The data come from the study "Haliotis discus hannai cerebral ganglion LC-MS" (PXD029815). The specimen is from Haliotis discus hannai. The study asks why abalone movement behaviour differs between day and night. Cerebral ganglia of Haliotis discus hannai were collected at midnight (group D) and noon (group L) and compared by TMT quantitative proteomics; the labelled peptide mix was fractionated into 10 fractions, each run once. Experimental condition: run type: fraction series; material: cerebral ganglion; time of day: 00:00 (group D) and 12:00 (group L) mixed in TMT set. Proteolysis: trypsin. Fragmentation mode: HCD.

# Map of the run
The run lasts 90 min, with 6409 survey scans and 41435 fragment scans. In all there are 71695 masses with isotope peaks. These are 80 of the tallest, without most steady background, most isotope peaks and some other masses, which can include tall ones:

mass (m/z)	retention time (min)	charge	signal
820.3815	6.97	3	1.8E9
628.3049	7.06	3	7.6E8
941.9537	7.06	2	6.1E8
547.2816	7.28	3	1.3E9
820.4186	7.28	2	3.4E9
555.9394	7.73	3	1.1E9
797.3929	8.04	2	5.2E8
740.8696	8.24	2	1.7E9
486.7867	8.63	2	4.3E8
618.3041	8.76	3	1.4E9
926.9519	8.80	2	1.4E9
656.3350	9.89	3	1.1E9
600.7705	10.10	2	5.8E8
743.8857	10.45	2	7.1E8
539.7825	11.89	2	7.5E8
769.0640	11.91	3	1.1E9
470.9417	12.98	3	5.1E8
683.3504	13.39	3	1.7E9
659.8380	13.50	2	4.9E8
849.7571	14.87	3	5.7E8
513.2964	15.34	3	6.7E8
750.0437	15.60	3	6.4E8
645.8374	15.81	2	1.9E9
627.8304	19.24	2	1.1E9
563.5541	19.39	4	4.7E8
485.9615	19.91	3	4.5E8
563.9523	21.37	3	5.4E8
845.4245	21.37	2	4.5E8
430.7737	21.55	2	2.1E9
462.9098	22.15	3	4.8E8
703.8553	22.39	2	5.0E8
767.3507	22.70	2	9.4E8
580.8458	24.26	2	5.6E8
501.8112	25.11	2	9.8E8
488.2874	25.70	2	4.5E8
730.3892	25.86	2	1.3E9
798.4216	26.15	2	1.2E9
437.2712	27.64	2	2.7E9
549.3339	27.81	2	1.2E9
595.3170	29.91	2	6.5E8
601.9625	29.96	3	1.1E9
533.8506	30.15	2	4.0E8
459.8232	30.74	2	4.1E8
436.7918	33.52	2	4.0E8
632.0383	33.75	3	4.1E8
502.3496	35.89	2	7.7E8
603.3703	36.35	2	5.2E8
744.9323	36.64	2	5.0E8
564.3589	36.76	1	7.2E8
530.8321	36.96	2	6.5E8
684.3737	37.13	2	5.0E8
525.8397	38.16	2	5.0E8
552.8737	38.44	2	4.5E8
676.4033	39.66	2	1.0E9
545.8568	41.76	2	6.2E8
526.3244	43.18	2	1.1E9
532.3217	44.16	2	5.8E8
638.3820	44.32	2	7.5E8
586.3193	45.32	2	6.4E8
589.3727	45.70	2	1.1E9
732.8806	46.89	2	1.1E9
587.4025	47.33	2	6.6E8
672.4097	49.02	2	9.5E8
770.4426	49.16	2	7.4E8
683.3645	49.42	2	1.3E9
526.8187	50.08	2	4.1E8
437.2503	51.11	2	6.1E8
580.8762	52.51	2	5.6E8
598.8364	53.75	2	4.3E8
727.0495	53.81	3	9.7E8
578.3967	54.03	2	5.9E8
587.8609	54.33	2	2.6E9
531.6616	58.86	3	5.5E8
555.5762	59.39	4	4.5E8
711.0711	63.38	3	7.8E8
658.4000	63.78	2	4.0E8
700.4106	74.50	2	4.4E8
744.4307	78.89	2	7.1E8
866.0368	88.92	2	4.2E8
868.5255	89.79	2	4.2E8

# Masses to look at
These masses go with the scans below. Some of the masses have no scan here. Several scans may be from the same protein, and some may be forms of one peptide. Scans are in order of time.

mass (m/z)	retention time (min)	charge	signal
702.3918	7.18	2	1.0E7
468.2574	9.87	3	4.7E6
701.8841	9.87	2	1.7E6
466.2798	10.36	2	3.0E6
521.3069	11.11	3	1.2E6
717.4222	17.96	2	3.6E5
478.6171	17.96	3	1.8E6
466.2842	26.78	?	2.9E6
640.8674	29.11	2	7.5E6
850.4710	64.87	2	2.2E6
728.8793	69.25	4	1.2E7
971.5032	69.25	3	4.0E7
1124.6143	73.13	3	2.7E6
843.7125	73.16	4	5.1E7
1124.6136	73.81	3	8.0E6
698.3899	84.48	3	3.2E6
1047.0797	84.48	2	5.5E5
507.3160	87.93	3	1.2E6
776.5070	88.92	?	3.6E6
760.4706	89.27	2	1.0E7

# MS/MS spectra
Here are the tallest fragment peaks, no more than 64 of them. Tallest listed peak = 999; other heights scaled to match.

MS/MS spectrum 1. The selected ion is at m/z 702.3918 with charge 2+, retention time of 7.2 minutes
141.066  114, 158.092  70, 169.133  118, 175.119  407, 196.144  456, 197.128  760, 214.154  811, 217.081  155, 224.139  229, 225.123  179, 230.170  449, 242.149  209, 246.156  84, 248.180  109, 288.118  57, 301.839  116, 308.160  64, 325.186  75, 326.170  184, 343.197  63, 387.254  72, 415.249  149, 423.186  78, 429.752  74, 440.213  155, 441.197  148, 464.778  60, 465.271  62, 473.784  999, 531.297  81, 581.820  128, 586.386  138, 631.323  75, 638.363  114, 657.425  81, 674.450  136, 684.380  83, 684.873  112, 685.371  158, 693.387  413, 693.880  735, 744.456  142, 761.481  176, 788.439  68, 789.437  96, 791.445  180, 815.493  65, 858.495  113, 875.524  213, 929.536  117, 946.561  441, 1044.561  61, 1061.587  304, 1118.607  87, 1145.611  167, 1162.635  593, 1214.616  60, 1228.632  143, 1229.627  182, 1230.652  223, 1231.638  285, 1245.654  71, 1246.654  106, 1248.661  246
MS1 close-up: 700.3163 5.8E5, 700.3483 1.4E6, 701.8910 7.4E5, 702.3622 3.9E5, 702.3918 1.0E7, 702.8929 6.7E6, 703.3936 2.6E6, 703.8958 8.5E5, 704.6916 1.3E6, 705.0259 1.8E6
Best candidate: QLTDANSAK(+229.16)AR
Probability correct: 0.99
Source protein: Paramyosin (A0A286QYA2, Haliotis discus)
Peak assignments: 158.092 is y1-NH3+, 175.119 is y1+, 214.154 is a2+, 217.081 is int TD, 224.139 is b2-H2O+, 225.123 is b2-NH3+, 230.170 is cleaved tag, 242.149 is b2+, 246.156 is y2+, 288.118 is int TDA, 325.186 is b3-H2O+, 326.170 is b3-NH3+, 343.197 is b3+, 429.752 is y6-NH3++, 440.213 is b4-H2O+, 441.197 is b4-NH3+, 464.778 is y7-H2O++, 465.271 is y7-NH3++, 473.784 is y7++, 531.297 is y8++, 581.820 is y9++, 586.386 is y3-NH3+, 638.363 is y10++, 657.425 is y4-NH3+, 674.450 is y4+, 693.387 is precursor-H2O++, 693.880 is precursor-NH3++, 744.456 is y5-NH3+, 761.481 is y5+, 858.495 is y6-NH3+, 875.524 is y6+, 929.536 is y7-NH3+, 946.561 is y7+, 1044.561 is y8-NH3+, 1061.587 is y8+, 1145.611 is y9-NH3+, 1162.635 is y9+

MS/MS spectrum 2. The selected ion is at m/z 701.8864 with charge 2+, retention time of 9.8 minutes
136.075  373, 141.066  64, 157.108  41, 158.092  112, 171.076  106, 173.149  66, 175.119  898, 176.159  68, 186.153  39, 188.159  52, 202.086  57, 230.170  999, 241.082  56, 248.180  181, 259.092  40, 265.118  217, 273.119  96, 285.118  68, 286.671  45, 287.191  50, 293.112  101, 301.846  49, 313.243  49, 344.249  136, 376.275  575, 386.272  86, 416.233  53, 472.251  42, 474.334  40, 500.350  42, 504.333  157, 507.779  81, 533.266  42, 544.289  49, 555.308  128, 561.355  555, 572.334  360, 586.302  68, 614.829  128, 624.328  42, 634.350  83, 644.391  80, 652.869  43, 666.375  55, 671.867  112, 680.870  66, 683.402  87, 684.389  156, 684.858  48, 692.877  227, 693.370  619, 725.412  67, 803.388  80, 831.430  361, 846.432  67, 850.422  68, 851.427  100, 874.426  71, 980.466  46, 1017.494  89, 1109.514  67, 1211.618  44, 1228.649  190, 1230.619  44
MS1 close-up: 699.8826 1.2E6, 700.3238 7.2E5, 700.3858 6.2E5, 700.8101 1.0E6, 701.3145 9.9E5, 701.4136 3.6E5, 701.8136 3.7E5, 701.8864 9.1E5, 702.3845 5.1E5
Best candidate: (+229.16)-RADGLQGSVDR
Probability correct: 0.98
Source protein: Paramyosin (A0A286QYA2, Haliotis discus)
Peak assignments: 157.108 is y1-H2O+, 158.092 is y1-NH3+, 175.119 is y1+, 230.170 is cleaved tag, 273.119 is y2-NH3+, 386.272 is b1+, 507.779 is b8++, 533.266 is y5+, 555.308 is b3-NH3+, 572.334 is b3+, 614.829 is b10++, 692.877 is precursor-H2O++, 693.370 is precursor-NH3++, 725.412 is b5-NH3+, 831.430 is y8+, 1017.494 is y10+, 1211.618 is b10-NH3+, 1228.649 is b10+

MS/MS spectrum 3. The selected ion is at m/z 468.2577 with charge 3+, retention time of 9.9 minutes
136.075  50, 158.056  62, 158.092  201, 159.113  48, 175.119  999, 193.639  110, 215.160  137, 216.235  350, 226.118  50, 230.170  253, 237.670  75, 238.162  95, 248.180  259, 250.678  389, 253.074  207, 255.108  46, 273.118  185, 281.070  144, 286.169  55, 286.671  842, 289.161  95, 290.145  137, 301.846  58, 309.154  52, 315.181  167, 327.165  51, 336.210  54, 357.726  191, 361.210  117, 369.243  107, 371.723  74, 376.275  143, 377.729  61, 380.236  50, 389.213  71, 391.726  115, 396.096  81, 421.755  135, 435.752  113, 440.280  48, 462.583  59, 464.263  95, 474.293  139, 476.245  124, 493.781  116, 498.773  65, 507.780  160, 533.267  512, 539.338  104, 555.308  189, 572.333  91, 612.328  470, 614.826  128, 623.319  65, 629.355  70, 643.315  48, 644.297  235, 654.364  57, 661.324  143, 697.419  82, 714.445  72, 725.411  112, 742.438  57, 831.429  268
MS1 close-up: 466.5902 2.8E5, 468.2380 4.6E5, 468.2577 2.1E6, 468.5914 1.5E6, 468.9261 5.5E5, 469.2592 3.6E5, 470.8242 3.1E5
Same neutral mass as scan 2, in a different charge state and at about the same time. Recurring here: scan 2's b3+, b8++, b10++, y1+, y5+ and y8+.
Best candidate: (+229.16)-RADGLQGSVDR
Probability correct: 0.99
Source protein: Paramyosin (A0A286QYA2, Haliotis discus)
Peak assignments: 158.092 is y1-NH3+, 175.119 is y1+, 193.639 is b1++, 230.170 is cleaved tag, 273.118 is y2-NH3+, 286.671 is b3++, 290.145 is y2+, 315.181 is b4++, 371.723 is b5++, 389.213 is y3+, 435.752 is b6++, 440.280 is b2-NH3+, 462.583 is precursor-NH3+++, 464.263 is b7++, 476.245 is y4+, 498.773 is b8-H2O++, 507.780 is b8++, 533.267 is y5+, 555.308 is b3-NH3+, 572.333 is b3+, 612.328 is b4-NH3+, 614.826 is b10++, 629.355 is b4+, 643.315 is y6-H2O+, 644.297 is y6-NH3+, 661.324 is y6+, 714.445 is a5+, 725.411 is b5-NH3+, 742.438 is b5+, 831.429 is y8+

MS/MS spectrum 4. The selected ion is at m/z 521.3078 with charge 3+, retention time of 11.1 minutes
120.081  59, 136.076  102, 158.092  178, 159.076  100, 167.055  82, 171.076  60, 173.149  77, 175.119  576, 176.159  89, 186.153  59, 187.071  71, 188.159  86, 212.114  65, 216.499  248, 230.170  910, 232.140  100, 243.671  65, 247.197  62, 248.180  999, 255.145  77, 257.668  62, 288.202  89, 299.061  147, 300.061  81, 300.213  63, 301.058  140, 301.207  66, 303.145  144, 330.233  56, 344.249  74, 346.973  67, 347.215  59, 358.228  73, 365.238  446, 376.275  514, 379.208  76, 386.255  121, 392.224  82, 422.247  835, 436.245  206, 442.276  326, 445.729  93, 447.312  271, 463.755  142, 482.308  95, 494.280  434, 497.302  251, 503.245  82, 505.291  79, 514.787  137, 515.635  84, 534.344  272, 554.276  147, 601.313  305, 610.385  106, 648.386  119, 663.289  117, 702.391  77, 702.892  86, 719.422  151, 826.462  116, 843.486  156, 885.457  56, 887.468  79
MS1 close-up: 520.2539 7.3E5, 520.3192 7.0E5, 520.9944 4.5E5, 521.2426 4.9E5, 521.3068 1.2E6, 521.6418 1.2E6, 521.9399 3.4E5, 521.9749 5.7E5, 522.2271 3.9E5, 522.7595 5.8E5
Best candidate: (+229.16)-RQLTDANSAK(+229.16)
Probability correct: 0.99
Source protein: Paramyosin (A0A286QYA2, Haliotis discus)
Peak assignments: 230.170 is cleaved tag, 257.668 is b2++, 376.275 is y1+, 422.247 is b5++, 447.312 is y2+, 497.302 is b2-NH3+, 514.787 is b7++, 515.635 is precursor-NH3+++, 534.344 is y3+, 610.385 is b3-NH3+, 648.386 is y4+, 702.391 is y5-NH3+, 719.422 is y5+, 826.462 is b5-NH3+, 843.486 is b5+

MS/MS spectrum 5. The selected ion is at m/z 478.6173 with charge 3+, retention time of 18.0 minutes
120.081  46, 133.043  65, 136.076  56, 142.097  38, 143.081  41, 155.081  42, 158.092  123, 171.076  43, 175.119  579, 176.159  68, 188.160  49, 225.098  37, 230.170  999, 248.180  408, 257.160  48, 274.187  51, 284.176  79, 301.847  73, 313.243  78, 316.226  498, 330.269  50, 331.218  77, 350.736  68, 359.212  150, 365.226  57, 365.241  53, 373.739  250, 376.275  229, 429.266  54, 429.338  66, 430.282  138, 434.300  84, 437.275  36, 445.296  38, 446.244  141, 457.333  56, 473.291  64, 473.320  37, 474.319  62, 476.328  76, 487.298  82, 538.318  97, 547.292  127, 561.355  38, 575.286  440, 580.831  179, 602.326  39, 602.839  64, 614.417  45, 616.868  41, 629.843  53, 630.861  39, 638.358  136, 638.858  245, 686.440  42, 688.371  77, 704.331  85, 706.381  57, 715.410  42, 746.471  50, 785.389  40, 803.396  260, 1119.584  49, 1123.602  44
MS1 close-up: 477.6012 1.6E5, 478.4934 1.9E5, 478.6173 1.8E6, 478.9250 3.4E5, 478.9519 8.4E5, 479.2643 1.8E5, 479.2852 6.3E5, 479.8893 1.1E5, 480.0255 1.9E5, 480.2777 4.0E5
Best candidate: (+229.16)-ESELN(+0.98)K(+229.16)VR
Probability correct: 0.99
Source protein: Paramyosin (A0A286QYA2, Haliotis discus)
Peak assignments: 158.092 is y1-NH3+, 175.119 is y1+, 230.170 is cleaved tag, 257.160 is y2-NH3+, 274.187 is y2+, 316.226 is y3++, 331.218 is a1+, 359.212 is b1+, 365.226 is y4-NH3++, 373.739 is y4++, 429.338 is int K(+229.16)V-CO, 430.282 is y5++, 445.296 is int N(+0.98)K(+229.16)-CO, 446.244 is b2+, 457.333 is int K(+229.16)V, 473.291 is int N(+0.98)K(+229.16), 538.318 is y7++, 547.292 is a3+, 575.286 is b3+, 580.831 is b6++, 614.417 is y3-NH3+, 688.371 is b4+, 746.471 is y4+, 785.389 is b5-H2O+, 803.396 is b5+

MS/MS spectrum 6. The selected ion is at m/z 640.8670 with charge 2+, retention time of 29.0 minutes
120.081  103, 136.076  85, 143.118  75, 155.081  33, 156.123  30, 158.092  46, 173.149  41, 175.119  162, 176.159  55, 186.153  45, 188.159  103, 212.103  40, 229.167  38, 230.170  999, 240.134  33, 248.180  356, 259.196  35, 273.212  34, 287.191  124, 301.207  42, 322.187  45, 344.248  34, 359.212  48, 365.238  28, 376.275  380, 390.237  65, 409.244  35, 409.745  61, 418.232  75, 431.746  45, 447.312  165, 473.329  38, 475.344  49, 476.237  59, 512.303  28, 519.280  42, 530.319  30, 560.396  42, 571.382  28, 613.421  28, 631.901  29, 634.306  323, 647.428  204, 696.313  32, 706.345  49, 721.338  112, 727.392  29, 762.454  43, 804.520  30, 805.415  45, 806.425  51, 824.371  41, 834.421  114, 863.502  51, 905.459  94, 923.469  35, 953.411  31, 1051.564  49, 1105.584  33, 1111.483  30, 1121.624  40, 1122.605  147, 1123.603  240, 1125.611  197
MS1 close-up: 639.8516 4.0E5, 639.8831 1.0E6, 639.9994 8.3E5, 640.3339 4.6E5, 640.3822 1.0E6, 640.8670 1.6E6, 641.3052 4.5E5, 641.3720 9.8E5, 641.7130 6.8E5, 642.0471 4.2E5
Best candidate: (+229.16)-GMTDSLAK(+229.16)
Probability correct: 0.99
Source protein: Paramyosin (A0A286QYA2, Haliotis discus)
Peak assignments: 230.170 is cleaved tag, 259.196 is a1+, 287.191 is b1+, 376.275 is y1+, 390.237 is a2+, 418.232 is b2+, 447.312 is y2+, 519.280 is b3+, 560.396 is y3+, 634.306 is b4+, 647.428 is y4+, 721.338 is b5+, 762.454 is y5+, 806.425 is a6+, 834.421 is b6+, 863.502 is y6+, 905.459 is b7+

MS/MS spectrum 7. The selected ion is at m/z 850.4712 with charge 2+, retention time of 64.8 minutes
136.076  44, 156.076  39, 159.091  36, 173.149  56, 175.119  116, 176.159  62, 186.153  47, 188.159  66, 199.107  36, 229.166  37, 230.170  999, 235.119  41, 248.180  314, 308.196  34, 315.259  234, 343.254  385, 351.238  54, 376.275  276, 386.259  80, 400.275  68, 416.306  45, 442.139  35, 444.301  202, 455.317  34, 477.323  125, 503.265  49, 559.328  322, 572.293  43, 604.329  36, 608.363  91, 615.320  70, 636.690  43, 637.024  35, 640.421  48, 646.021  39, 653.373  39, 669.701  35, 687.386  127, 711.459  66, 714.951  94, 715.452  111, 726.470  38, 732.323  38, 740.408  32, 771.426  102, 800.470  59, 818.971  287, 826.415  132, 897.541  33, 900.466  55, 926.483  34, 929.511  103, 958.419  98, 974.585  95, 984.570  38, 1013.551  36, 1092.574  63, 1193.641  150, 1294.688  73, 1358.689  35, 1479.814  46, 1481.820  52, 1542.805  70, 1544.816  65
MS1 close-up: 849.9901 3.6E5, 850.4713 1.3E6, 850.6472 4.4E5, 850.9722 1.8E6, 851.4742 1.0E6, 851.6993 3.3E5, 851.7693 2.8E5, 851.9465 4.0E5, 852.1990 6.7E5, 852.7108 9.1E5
Best candidate: (+229.16)-LTDQLEYMTK(+229.16)
Probability correct: 0.99
Source protein: Paramyosin (A0A286QYA2, Haliotis discus)
Peak assignments: 136.076 is immonium Y, 230.170 is cleaved tag, 315.259 is a1+, 343.254 is b1+, 376.275 is y1+, 416.306 is a2+, 444.301 is b2+, 477.323 is y2+, 559.328 is b3+, 608.363 is y3+, 687.386 is b4+, 771.426 is y4+, 800.470 is b5+, 900.466 is y5+, 929.511 is b6+, 1013.551 is y6+, 1092.574 is b7+

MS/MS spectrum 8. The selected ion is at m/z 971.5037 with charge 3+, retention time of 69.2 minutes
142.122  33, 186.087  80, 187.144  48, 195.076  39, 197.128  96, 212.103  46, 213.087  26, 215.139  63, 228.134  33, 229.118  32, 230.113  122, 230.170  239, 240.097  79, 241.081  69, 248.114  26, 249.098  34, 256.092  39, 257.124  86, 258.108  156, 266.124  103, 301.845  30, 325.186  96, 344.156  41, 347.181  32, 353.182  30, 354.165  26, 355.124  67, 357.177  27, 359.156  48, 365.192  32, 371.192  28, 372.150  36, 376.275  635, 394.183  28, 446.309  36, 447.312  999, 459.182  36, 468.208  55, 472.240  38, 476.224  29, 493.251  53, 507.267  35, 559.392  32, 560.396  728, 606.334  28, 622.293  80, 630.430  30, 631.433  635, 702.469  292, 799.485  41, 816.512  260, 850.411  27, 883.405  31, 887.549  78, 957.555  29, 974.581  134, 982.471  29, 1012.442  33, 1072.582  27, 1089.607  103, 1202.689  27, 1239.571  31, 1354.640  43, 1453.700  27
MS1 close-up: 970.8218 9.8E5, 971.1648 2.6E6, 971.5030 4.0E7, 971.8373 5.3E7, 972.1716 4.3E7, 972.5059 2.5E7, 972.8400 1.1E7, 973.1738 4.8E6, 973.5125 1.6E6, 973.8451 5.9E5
Best candidate: LTQENFDLQHQVQELDSANAALAK(+229.16)
Probability correct: 0.99
Source protein: Paramyosin (A0A286QYA2, Haliotis discus)
Peak assignments: 186.087 is int AN, 187.144 is a2+, 197.128 is b2-H2O+, 212.103 is int TQ-H2O, 215.139 is b2+, 228.134 is int QV, 229.118 is int DL, 230.113 is int TQ, 230.170 is cleaved tag, 240.097 is int QE-H2O, 257.124 is int ANA, 258.108 is int QE, 266.124 is int QH, 325.186 is b3-H2O+, 344.156 is int SANA, 353.182 is int QEL-H2O, 357.177 is int DLQ, 359.156 is int TQE, 365.192 is int HQV, 371.192 is int QEL, 372.150 is int QEN, 376.275 is y1+, 394.183 is int QHQ, 447.312 is y2+, 472.240 is b4+, 493.251 is int QHQV, 507.267 is int LQHQ, 560.396 is y3+, 631.433 is y4+, 702.469 is y5+, 799.485 is y6-NH3+, 816.512 is y6+, 887.549 is y7+, 957.555 is y8-NH3+, 974.581 is y8+, 1072.582 is y9-NH3+, 1089.607 is y9+, 1202.689 is y10+, 1354.640 is b11+, 1453.700 is b12+

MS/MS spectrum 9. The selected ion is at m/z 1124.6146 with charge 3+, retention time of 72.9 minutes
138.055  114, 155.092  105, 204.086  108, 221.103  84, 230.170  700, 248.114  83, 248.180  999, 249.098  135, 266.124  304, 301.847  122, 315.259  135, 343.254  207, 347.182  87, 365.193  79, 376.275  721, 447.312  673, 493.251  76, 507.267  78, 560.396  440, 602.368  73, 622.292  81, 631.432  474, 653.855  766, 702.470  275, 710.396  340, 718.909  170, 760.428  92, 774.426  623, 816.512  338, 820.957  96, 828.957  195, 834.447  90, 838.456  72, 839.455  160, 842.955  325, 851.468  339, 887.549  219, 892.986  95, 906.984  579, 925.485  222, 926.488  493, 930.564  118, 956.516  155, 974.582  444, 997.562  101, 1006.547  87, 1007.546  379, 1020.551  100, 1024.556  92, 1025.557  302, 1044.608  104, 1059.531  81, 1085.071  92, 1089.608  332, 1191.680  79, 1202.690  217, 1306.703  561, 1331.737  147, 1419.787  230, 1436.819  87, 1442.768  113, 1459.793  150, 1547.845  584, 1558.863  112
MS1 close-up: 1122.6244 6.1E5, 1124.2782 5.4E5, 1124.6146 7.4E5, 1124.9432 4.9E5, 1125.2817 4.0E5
Best candidate: (+229.16)-ARLTQENFDLQHQVQELDSANAALAK(+229.16) selected as M+3
Probability correct: 0.85
Source protein: Paramyosin (A0A286QYA2, Haliotis discus)
Peak assignments: 230.170 is cleaved tag, 365.193 is int HQV, 376.275 is y1+, 447.312 is y2+, 493.251 is int QHQV, 507.267 is int LQHQ, 560.396 is y3+, 631.432 is y4+, 702.470 is y5+, 816.512 is y6+, 887.549 is y7+, 974.582 is y8+, 1025.557 is b7-NH3+, 1089.608 is y9+, 1202.690 is y10+, 1331.737 is y11+, 1442.768 is y12-NH3+, 1459.793 is y12+, 1558.863 is y13+

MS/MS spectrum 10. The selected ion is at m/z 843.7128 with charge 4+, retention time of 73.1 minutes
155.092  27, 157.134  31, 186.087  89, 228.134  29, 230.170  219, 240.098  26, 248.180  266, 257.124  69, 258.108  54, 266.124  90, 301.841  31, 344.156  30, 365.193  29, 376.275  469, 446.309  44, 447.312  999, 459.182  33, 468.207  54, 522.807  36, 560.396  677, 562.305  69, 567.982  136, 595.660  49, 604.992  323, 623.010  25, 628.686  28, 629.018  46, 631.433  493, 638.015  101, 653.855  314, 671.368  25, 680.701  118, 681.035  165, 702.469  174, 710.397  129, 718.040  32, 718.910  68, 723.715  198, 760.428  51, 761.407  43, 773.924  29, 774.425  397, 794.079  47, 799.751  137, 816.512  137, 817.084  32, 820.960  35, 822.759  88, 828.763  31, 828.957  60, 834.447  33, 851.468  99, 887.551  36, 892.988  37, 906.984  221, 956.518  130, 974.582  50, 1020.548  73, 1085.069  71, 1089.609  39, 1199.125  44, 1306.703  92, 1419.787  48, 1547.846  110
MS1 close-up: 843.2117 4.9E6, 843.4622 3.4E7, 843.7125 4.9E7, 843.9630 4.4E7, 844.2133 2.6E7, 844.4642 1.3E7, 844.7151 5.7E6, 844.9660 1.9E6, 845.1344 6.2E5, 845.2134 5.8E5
Best candidate: (+229.16)-ARLTQENFDLQHQVQELDSANAALAK(+229.16) selected as M+3
Probability correct: 0.80
Source protein: Paramyosin (A0A286QYA2, Haliotis discus), if the peptide is right
Peak assignments: 230.170 is cleaved tag, 257.124 is int ANA, 344.156 is int SANA, 365.193 is int HQV, 376.275 is y1+, 447.312 is y2+, 560.396 is y3+, 631.433 is y4+, 702.469 is y5+, 816.512 is y6+, 887.551 is y7+, 974.582 is y8+, 1089.609 is y9+

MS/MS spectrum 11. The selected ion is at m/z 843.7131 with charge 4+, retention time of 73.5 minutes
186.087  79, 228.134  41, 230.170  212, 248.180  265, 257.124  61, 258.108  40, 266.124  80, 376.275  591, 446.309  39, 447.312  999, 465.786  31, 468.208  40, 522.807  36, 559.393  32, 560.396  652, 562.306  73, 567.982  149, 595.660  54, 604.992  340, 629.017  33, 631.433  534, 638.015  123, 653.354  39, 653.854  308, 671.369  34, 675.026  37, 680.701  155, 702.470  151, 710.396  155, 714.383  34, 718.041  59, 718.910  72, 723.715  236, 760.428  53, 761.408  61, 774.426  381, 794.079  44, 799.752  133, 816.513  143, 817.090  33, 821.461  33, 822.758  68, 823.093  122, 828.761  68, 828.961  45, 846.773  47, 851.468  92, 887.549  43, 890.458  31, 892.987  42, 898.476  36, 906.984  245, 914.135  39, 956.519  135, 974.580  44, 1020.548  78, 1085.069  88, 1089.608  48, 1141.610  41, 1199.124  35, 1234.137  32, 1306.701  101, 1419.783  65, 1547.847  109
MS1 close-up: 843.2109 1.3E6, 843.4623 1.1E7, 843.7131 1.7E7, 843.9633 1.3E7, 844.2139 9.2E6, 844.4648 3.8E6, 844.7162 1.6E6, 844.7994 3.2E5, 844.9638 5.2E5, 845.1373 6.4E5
Best candidate: (+229.16)-ARLTQENFDLQHQVQELDSANAALAK(+229.16) selected as M+3
Probability correct: 0.80
Source protein: Paramyosin (A0A286QYA2, Haliotis discus), if the peptide is right
Peak assignments: 230.170 is cleaved tag, 257.124 is int ANA, 376.275 is y1+, 447.312 is y2+, 560.396 is y3+, 631.433 is y4+, 702.470 is y5+, 816.513 is y6+, 887.549 is y7+, 974.580 is y8+, 1089.608 is y9+

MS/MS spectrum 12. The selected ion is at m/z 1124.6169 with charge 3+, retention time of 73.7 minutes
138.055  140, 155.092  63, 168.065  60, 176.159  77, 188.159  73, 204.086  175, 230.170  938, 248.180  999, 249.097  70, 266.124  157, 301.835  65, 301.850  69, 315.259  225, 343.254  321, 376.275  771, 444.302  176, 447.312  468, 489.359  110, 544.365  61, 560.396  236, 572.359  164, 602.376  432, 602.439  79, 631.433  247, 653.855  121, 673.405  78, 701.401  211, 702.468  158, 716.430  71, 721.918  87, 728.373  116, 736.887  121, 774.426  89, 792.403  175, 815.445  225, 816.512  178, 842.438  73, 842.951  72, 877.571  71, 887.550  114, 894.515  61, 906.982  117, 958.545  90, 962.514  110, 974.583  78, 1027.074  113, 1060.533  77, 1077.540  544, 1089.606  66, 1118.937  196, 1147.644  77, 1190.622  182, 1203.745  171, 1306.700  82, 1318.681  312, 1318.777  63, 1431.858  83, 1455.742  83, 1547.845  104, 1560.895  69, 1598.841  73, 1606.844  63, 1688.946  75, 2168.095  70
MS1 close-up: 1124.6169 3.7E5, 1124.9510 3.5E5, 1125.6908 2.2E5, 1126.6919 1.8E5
Best candidate: (+229.16)-ARLTQEN(+0.98)FDLQHQVQELDSANAALAK(+229.16) selected as M+2
Probability correct: 0.50
Other possibilities: (+229.16)-ARLTQ(+0.98)ENFDLQHQVQELDSANAALAK(+229.16) selected as M+2 (0.25); (+229.16)-ARLTQENFDLQHQVQELDSANAALAK(+229.16) selected as M+3 (0.05); (+229.16)-ARLTQENFDLQ(+0.98)HQVQELDSANAALAK(+229.16) selected as M+2 (0.05)
A deamidated peptide is hard to tell from a heavier isotope of the unmodified one.
Source protein: Paramyosin (A0A286QYA2, Haliotis discus)
Peak assignments, assuming the first: 230.170 is cleaved tag, 376.275 is y1+, 447.312 is y2+, 560.396 is y3+, 631.433 is y4+, 702.468 is y5+, 816.512 is y6+, 842.438 is b12++, 887.550 is y7+, 974.583 is y8+, 1089.606 is y9+, 2168.095 is b16+

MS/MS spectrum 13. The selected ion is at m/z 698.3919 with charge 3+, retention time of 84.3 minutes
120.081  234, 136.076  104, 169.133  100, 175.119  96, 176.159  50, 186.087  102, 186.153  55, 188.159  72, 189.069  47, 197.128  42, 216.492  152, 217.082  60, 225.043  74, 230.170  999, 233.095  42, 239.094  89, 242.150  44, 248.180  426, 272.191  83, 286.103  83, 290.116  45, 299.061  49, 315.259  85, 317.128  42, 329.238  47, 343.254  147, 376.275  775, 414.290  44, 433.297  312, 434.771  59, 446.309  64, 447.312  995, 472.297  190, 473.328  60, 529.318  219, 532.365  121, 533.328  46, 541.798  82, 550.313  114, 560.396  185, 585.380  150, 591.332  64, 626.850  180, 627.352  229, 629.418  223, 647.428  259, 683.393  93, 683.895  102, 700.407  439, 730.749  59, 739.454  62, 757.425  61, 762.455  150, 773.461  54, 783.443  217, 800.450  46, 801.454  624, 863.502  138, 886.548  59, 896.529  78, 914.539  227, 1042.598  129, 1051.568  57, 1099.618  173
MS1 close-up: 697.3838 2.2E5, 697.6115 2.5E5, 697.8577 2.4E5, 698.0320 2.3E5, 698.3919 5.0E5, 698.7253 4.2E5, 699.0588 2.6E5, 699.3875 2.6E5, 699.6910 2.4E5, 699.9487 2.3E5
Relative to scan 6, this peptide measures about 812.43 Da heavier. The peaks in common include that scan's y1+, y2+, y3+, y4+, y5+ and y6+. Moved by the same mass: scan 6's b1+ to 1099.618 (b8+ here).
Best candidate: (+229.16)-IEIDTLQGMTDSLAK(+229.16)
Probability correct: 0.99
Source protein: Paramyosin (A0A286QYA2, Haliotis discus)
Peak assignments: 186.087 is int QG, 189.069 is int GM, 217.082 is int DT, 230.170 is cleaved tag, 233.095 is int MT, 242.150 is int LQ, 272.191 is y3-NH3++, 290.116 is int GMT, 315.259 is a1+, 317.128 is int QGM, 343.254 is b1+, 376.275 is y1+, 447.312 is y2+, 472.297 is b2+, 560.396 is y3+, 585.380 is b3+, 629.418 is y4-H2O+, 647.428 is y4+, 700.407 is b4+, 762.455 is y5+, 773.461 is a5+, 783.443 is b5-H2O+, 801.454 is b5+, 863.502 is y6+, 886.548 is a6+, 896.529 is b6-H2O+, 914.539 is b6+, 1042.598 is b7+, 1051.568 is y8+, 1099.618 is b8+

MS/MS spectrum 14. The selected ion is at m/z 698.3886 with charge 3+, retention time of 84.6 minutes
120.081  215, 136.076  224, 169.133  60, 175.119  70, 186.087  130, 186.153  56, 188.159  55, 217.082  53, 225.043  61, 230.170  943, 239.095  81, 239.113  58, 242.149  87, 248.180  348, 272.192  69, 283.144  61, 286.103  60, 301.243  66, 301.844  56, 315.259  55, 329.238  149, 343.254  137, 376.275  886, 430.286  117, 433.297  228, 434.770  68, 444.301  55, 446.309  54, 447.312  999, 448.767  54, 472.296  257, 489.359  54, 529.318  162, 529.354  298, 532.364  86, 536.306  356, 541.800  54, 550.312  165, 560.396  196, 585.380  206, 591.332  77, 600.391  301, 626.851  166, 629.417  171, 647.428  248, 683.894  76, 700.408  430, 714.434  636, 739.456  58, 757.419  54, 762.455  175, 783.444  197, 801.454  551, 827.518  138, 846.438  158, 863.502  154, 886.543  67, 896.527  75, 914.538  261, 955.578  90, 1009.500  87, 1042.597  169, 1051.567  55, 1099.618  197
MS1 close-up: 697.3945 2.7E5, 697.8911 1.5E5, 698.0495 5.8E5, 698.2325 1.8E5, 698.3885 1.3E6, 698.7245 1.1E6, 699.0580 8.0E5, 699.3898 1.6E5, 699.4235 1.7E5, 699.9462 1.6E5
Same precursor as scan 13 and at about the same time. The peaks in common include scan 13's b8+, y1+, y2+, y3+, y4+, y5+, y6+ and y8+.
Best candidate: (+229.16)-IEIDTLQGMTDSLAK(+229.16)
Probability correct: 0.99
Source protein: Paramyosin (A0A286QYA2, Haliotis discus)
Peak assignments: 186.087 is int QG, 217.082 is int DT, 230.170 is cleaved tag, 242.149 is int LQ, 272.192 is y3-NH3++, 315.259 is a1+, 343.254 is b1+, 376.275 is y1+, 430.286 is y2-NH3+, 444.301 is a2+, 447.312 is y2+, 472.296 is b2+, 560.396 is y3+, 585.380 is b3+, 629.417 is y4-H2O+, 647.428 is y4+, 700.408 is b4+, 762.455 is y5+, 783.444 is b5-H2O+, 801.454 is b5+, 863.502 is y6+, 886.543 is a6+, 896.527 is b6-H2O+, 914.538 is b6+, 1042.597 is b7+, 1051.567 is y8+, 1099.618 is b8+

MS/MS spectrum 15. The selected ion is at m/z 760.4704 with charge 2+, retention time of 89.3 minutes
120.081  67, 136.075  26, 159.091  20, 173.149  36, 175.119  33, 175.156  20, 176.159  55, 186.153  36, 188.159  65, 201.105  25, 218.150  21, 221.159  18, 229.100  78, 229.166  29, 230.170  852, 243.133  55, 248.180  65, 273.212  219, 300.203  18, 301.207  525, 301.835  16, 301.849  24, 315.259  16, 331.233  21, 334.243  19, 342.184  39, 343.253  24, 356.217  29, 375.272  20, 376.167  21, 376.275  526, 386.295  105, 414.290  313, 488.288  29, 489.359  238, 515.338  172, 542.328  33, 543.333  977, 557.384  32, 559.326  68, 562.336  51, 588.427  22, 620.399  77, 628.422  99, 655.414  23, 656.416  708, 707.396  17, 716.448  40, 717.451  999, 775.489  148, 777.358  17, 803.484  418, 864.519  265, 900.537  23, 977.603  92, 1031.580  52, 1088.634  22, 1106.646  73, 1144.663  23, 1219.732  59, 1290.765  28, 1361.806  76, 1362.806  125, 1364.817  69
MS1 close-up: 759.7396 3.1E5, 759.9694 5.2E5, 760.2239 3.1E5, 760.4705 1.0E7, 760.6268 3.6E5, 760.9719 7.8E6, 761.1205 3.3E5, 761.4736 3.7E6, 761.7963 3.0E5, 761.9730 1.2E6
Best candidate: (+229.16)-ALELFPMLK(+229.16)
Probability correct: 0.99
Source protein: Glycerol-3-phosphate dehydrogenase (Gpdm, A0A4Y1XTC0, Haliotis discus)
Peak assignments: 120.081 is immonium F, 201.105 is int PM-CO, 229.100 is int PM, 230.170 is cleaved tag, 243.133 is int LE, 273.212 is a1+, 301.207 is b1+, 342.184 is int PML, 356.217 is int LEL, 376.167 is int FPM, 376.275 is y1+, 386.295 is a2+, 414.290 is b2+, 489.359 is y2+, 515.338 is a3+, 543.333 is b3+, 620.399 is y3+, 628.422 is a4+, 656.416 is b4+, 717.451 is y4+, 775.489 is a5+, 803.484 is b5+, 864.519 is y5+, 900.537 is b6+, 977.603 is y6+, 1031.580 is b7+, 1088.634 is y7-H2O+, 1106.646 is y7+, 1144.663 is b8+, 1219.732 is y8+

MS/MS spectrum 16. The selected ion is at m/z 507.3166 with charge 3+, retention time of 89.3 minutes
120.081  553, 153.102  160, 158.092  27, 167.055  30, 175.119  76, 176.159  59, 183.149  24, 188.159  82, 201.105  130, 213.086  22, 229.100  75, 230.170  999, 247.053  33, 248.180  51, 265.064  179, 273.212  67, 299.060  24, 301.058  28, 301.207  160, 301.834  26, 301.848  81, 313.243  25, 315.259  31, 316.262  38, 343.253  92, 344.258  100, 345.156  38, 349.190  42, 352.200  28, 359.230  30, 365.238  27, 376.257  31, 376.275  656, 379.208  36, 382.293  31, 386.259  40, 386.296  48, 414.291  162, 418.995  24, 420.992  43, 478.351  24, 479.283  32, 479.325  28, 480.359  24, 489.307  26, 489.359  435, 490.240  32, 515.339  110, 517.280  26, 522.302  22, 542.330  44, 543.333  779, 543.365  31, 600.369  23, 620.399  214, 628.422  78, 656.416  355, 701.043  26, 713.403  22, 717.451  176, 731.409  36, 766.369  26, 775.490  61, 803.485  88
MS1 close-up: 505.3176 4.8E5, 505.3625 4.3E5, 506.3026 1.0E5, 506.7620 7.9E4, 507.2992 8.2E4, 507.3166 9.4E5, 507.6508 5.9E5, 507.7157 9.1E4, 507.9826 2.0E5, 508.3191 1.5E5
The same neutral mass as scan 15, at another charge and at about the same time. Recurring here: that scan's b2+, b3+, b4+, b5+, y1+, y2+, y3+ and y4+.
Best candidate: (+229.16)-ALELFPMLK(+229.16)
Probability correct: 0.99
Source protein: Glycerol-3-phosphate dehydrogenase (Gpdm, A0A4Y1XTC0, Haliotis discus)
Peak assignments: 120.081 is immonium F, 201.105 is int PM-CO, 229.100 is int PM, 230.170 is cleaved tag, 273.212 is a1+, 301.207 is b1+, 359.230 is y4++, 376.275 is y1+, 386.296 is a2+, 414.291 is b2+, 489.307 is y6++, 489.359 is y2+, 515.339 is a3+, 543.333 is b3+, 620.399 is y3+, 628.422 is a4+, 656.416 is b4+, 717.451 is y4+, 775.490 is a5+, 803.485 is b5+

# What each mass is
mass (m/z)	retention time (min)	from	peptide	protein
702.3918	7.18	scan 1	QLTDANSAK(+229.16)AR	Paramyosin (A0A286QYA2)
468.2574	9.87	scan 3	(+229.16)-RADGLQGSVDR	Paramyosin (A0A286QYA2)
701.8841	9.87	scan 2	(+229.16)-RADGLQGSVDR	Paramyosin (A0A286QYA2)
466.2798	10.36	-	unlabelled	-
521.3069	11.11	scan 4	(+229.16)-RQLTDANSAK(+229.16)	Paramyosin (A0A286QYA2)
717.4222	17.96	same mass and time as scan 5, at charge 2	(+229.16)-ESELN(+0.98)K(+229.16)VR	Paramyosin (A0A286QYA2)
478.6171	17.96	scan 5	(+229.16)-ESELN(+0.98)K(+229.16)VR	Paramyosin (A0A286QYA2)
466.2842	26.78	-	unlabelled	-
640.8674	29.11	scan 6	(+229.16)-GMTDSLAK(+229.16)	Paramyosin (A0A286QYA2)
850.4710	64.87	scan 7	(+229.16)-LTDQLEYMTK(+229.16)	Paramyosin (A0A286QYA2)
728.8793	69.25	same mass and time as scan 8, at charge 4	LTQENFDLQHQVQELDSANAALAK(+229.16)	Paramyosin (A0A286QYA2)
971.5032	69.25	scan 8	LTQENFDLQHQVQELDSANAALAK(+229.16)	Paramyosin (A0A286QYA2)
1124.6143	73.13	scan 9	(+229.16)-ARLTQENFDLQHQVQELDSANAALAK(+229.16) selected as M+3	Paramyosin (A0A286QYA2)
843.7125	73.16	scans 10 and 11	(+229.16)-ARLTQENFDLQHQVQELDSANAALAK(+229.16) selected as M+3 (uncertain)	Paramyosin (A0A286QYA2), if the peptide is right
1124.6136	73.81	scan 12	(+229.16)-ARLTQEN(+0.98)FDLQHQVQELDSANAALAK(+229.16) selected as M+2 (uncertain)	Paramyosin (A0A286QYA2)
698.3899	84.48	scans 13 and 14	(+229.16)-IEIDTLQGMTDSLAK(+229.16)	Paramyosin (A0A286QYA2)
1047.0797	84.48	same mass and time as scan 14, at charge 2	(+229.16)-IEIDTLQGMTDSLAK(+229.16)	Paramyosin (A0A286QYA2)
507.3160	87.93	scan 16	(+229.16)-ALELFPMLK(+229.16)	Gpdm
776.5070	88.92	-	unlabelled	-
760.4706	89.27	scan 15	(+229.16)-ALELFPMLK(+229.16)	Gpdm

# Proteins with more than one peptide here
- Scans 1, 2, 3, 4, 5, 6, 7, 8, 9, 12, 13 and 14: 9 peptides of Paramyosin (A0A286QYA2, Haliotis discus). These scans cover residues 90-97, 125-134, 148-162, 170-180 and 190-225 of its 860 residues. Scans 10 and 11 may belong here too.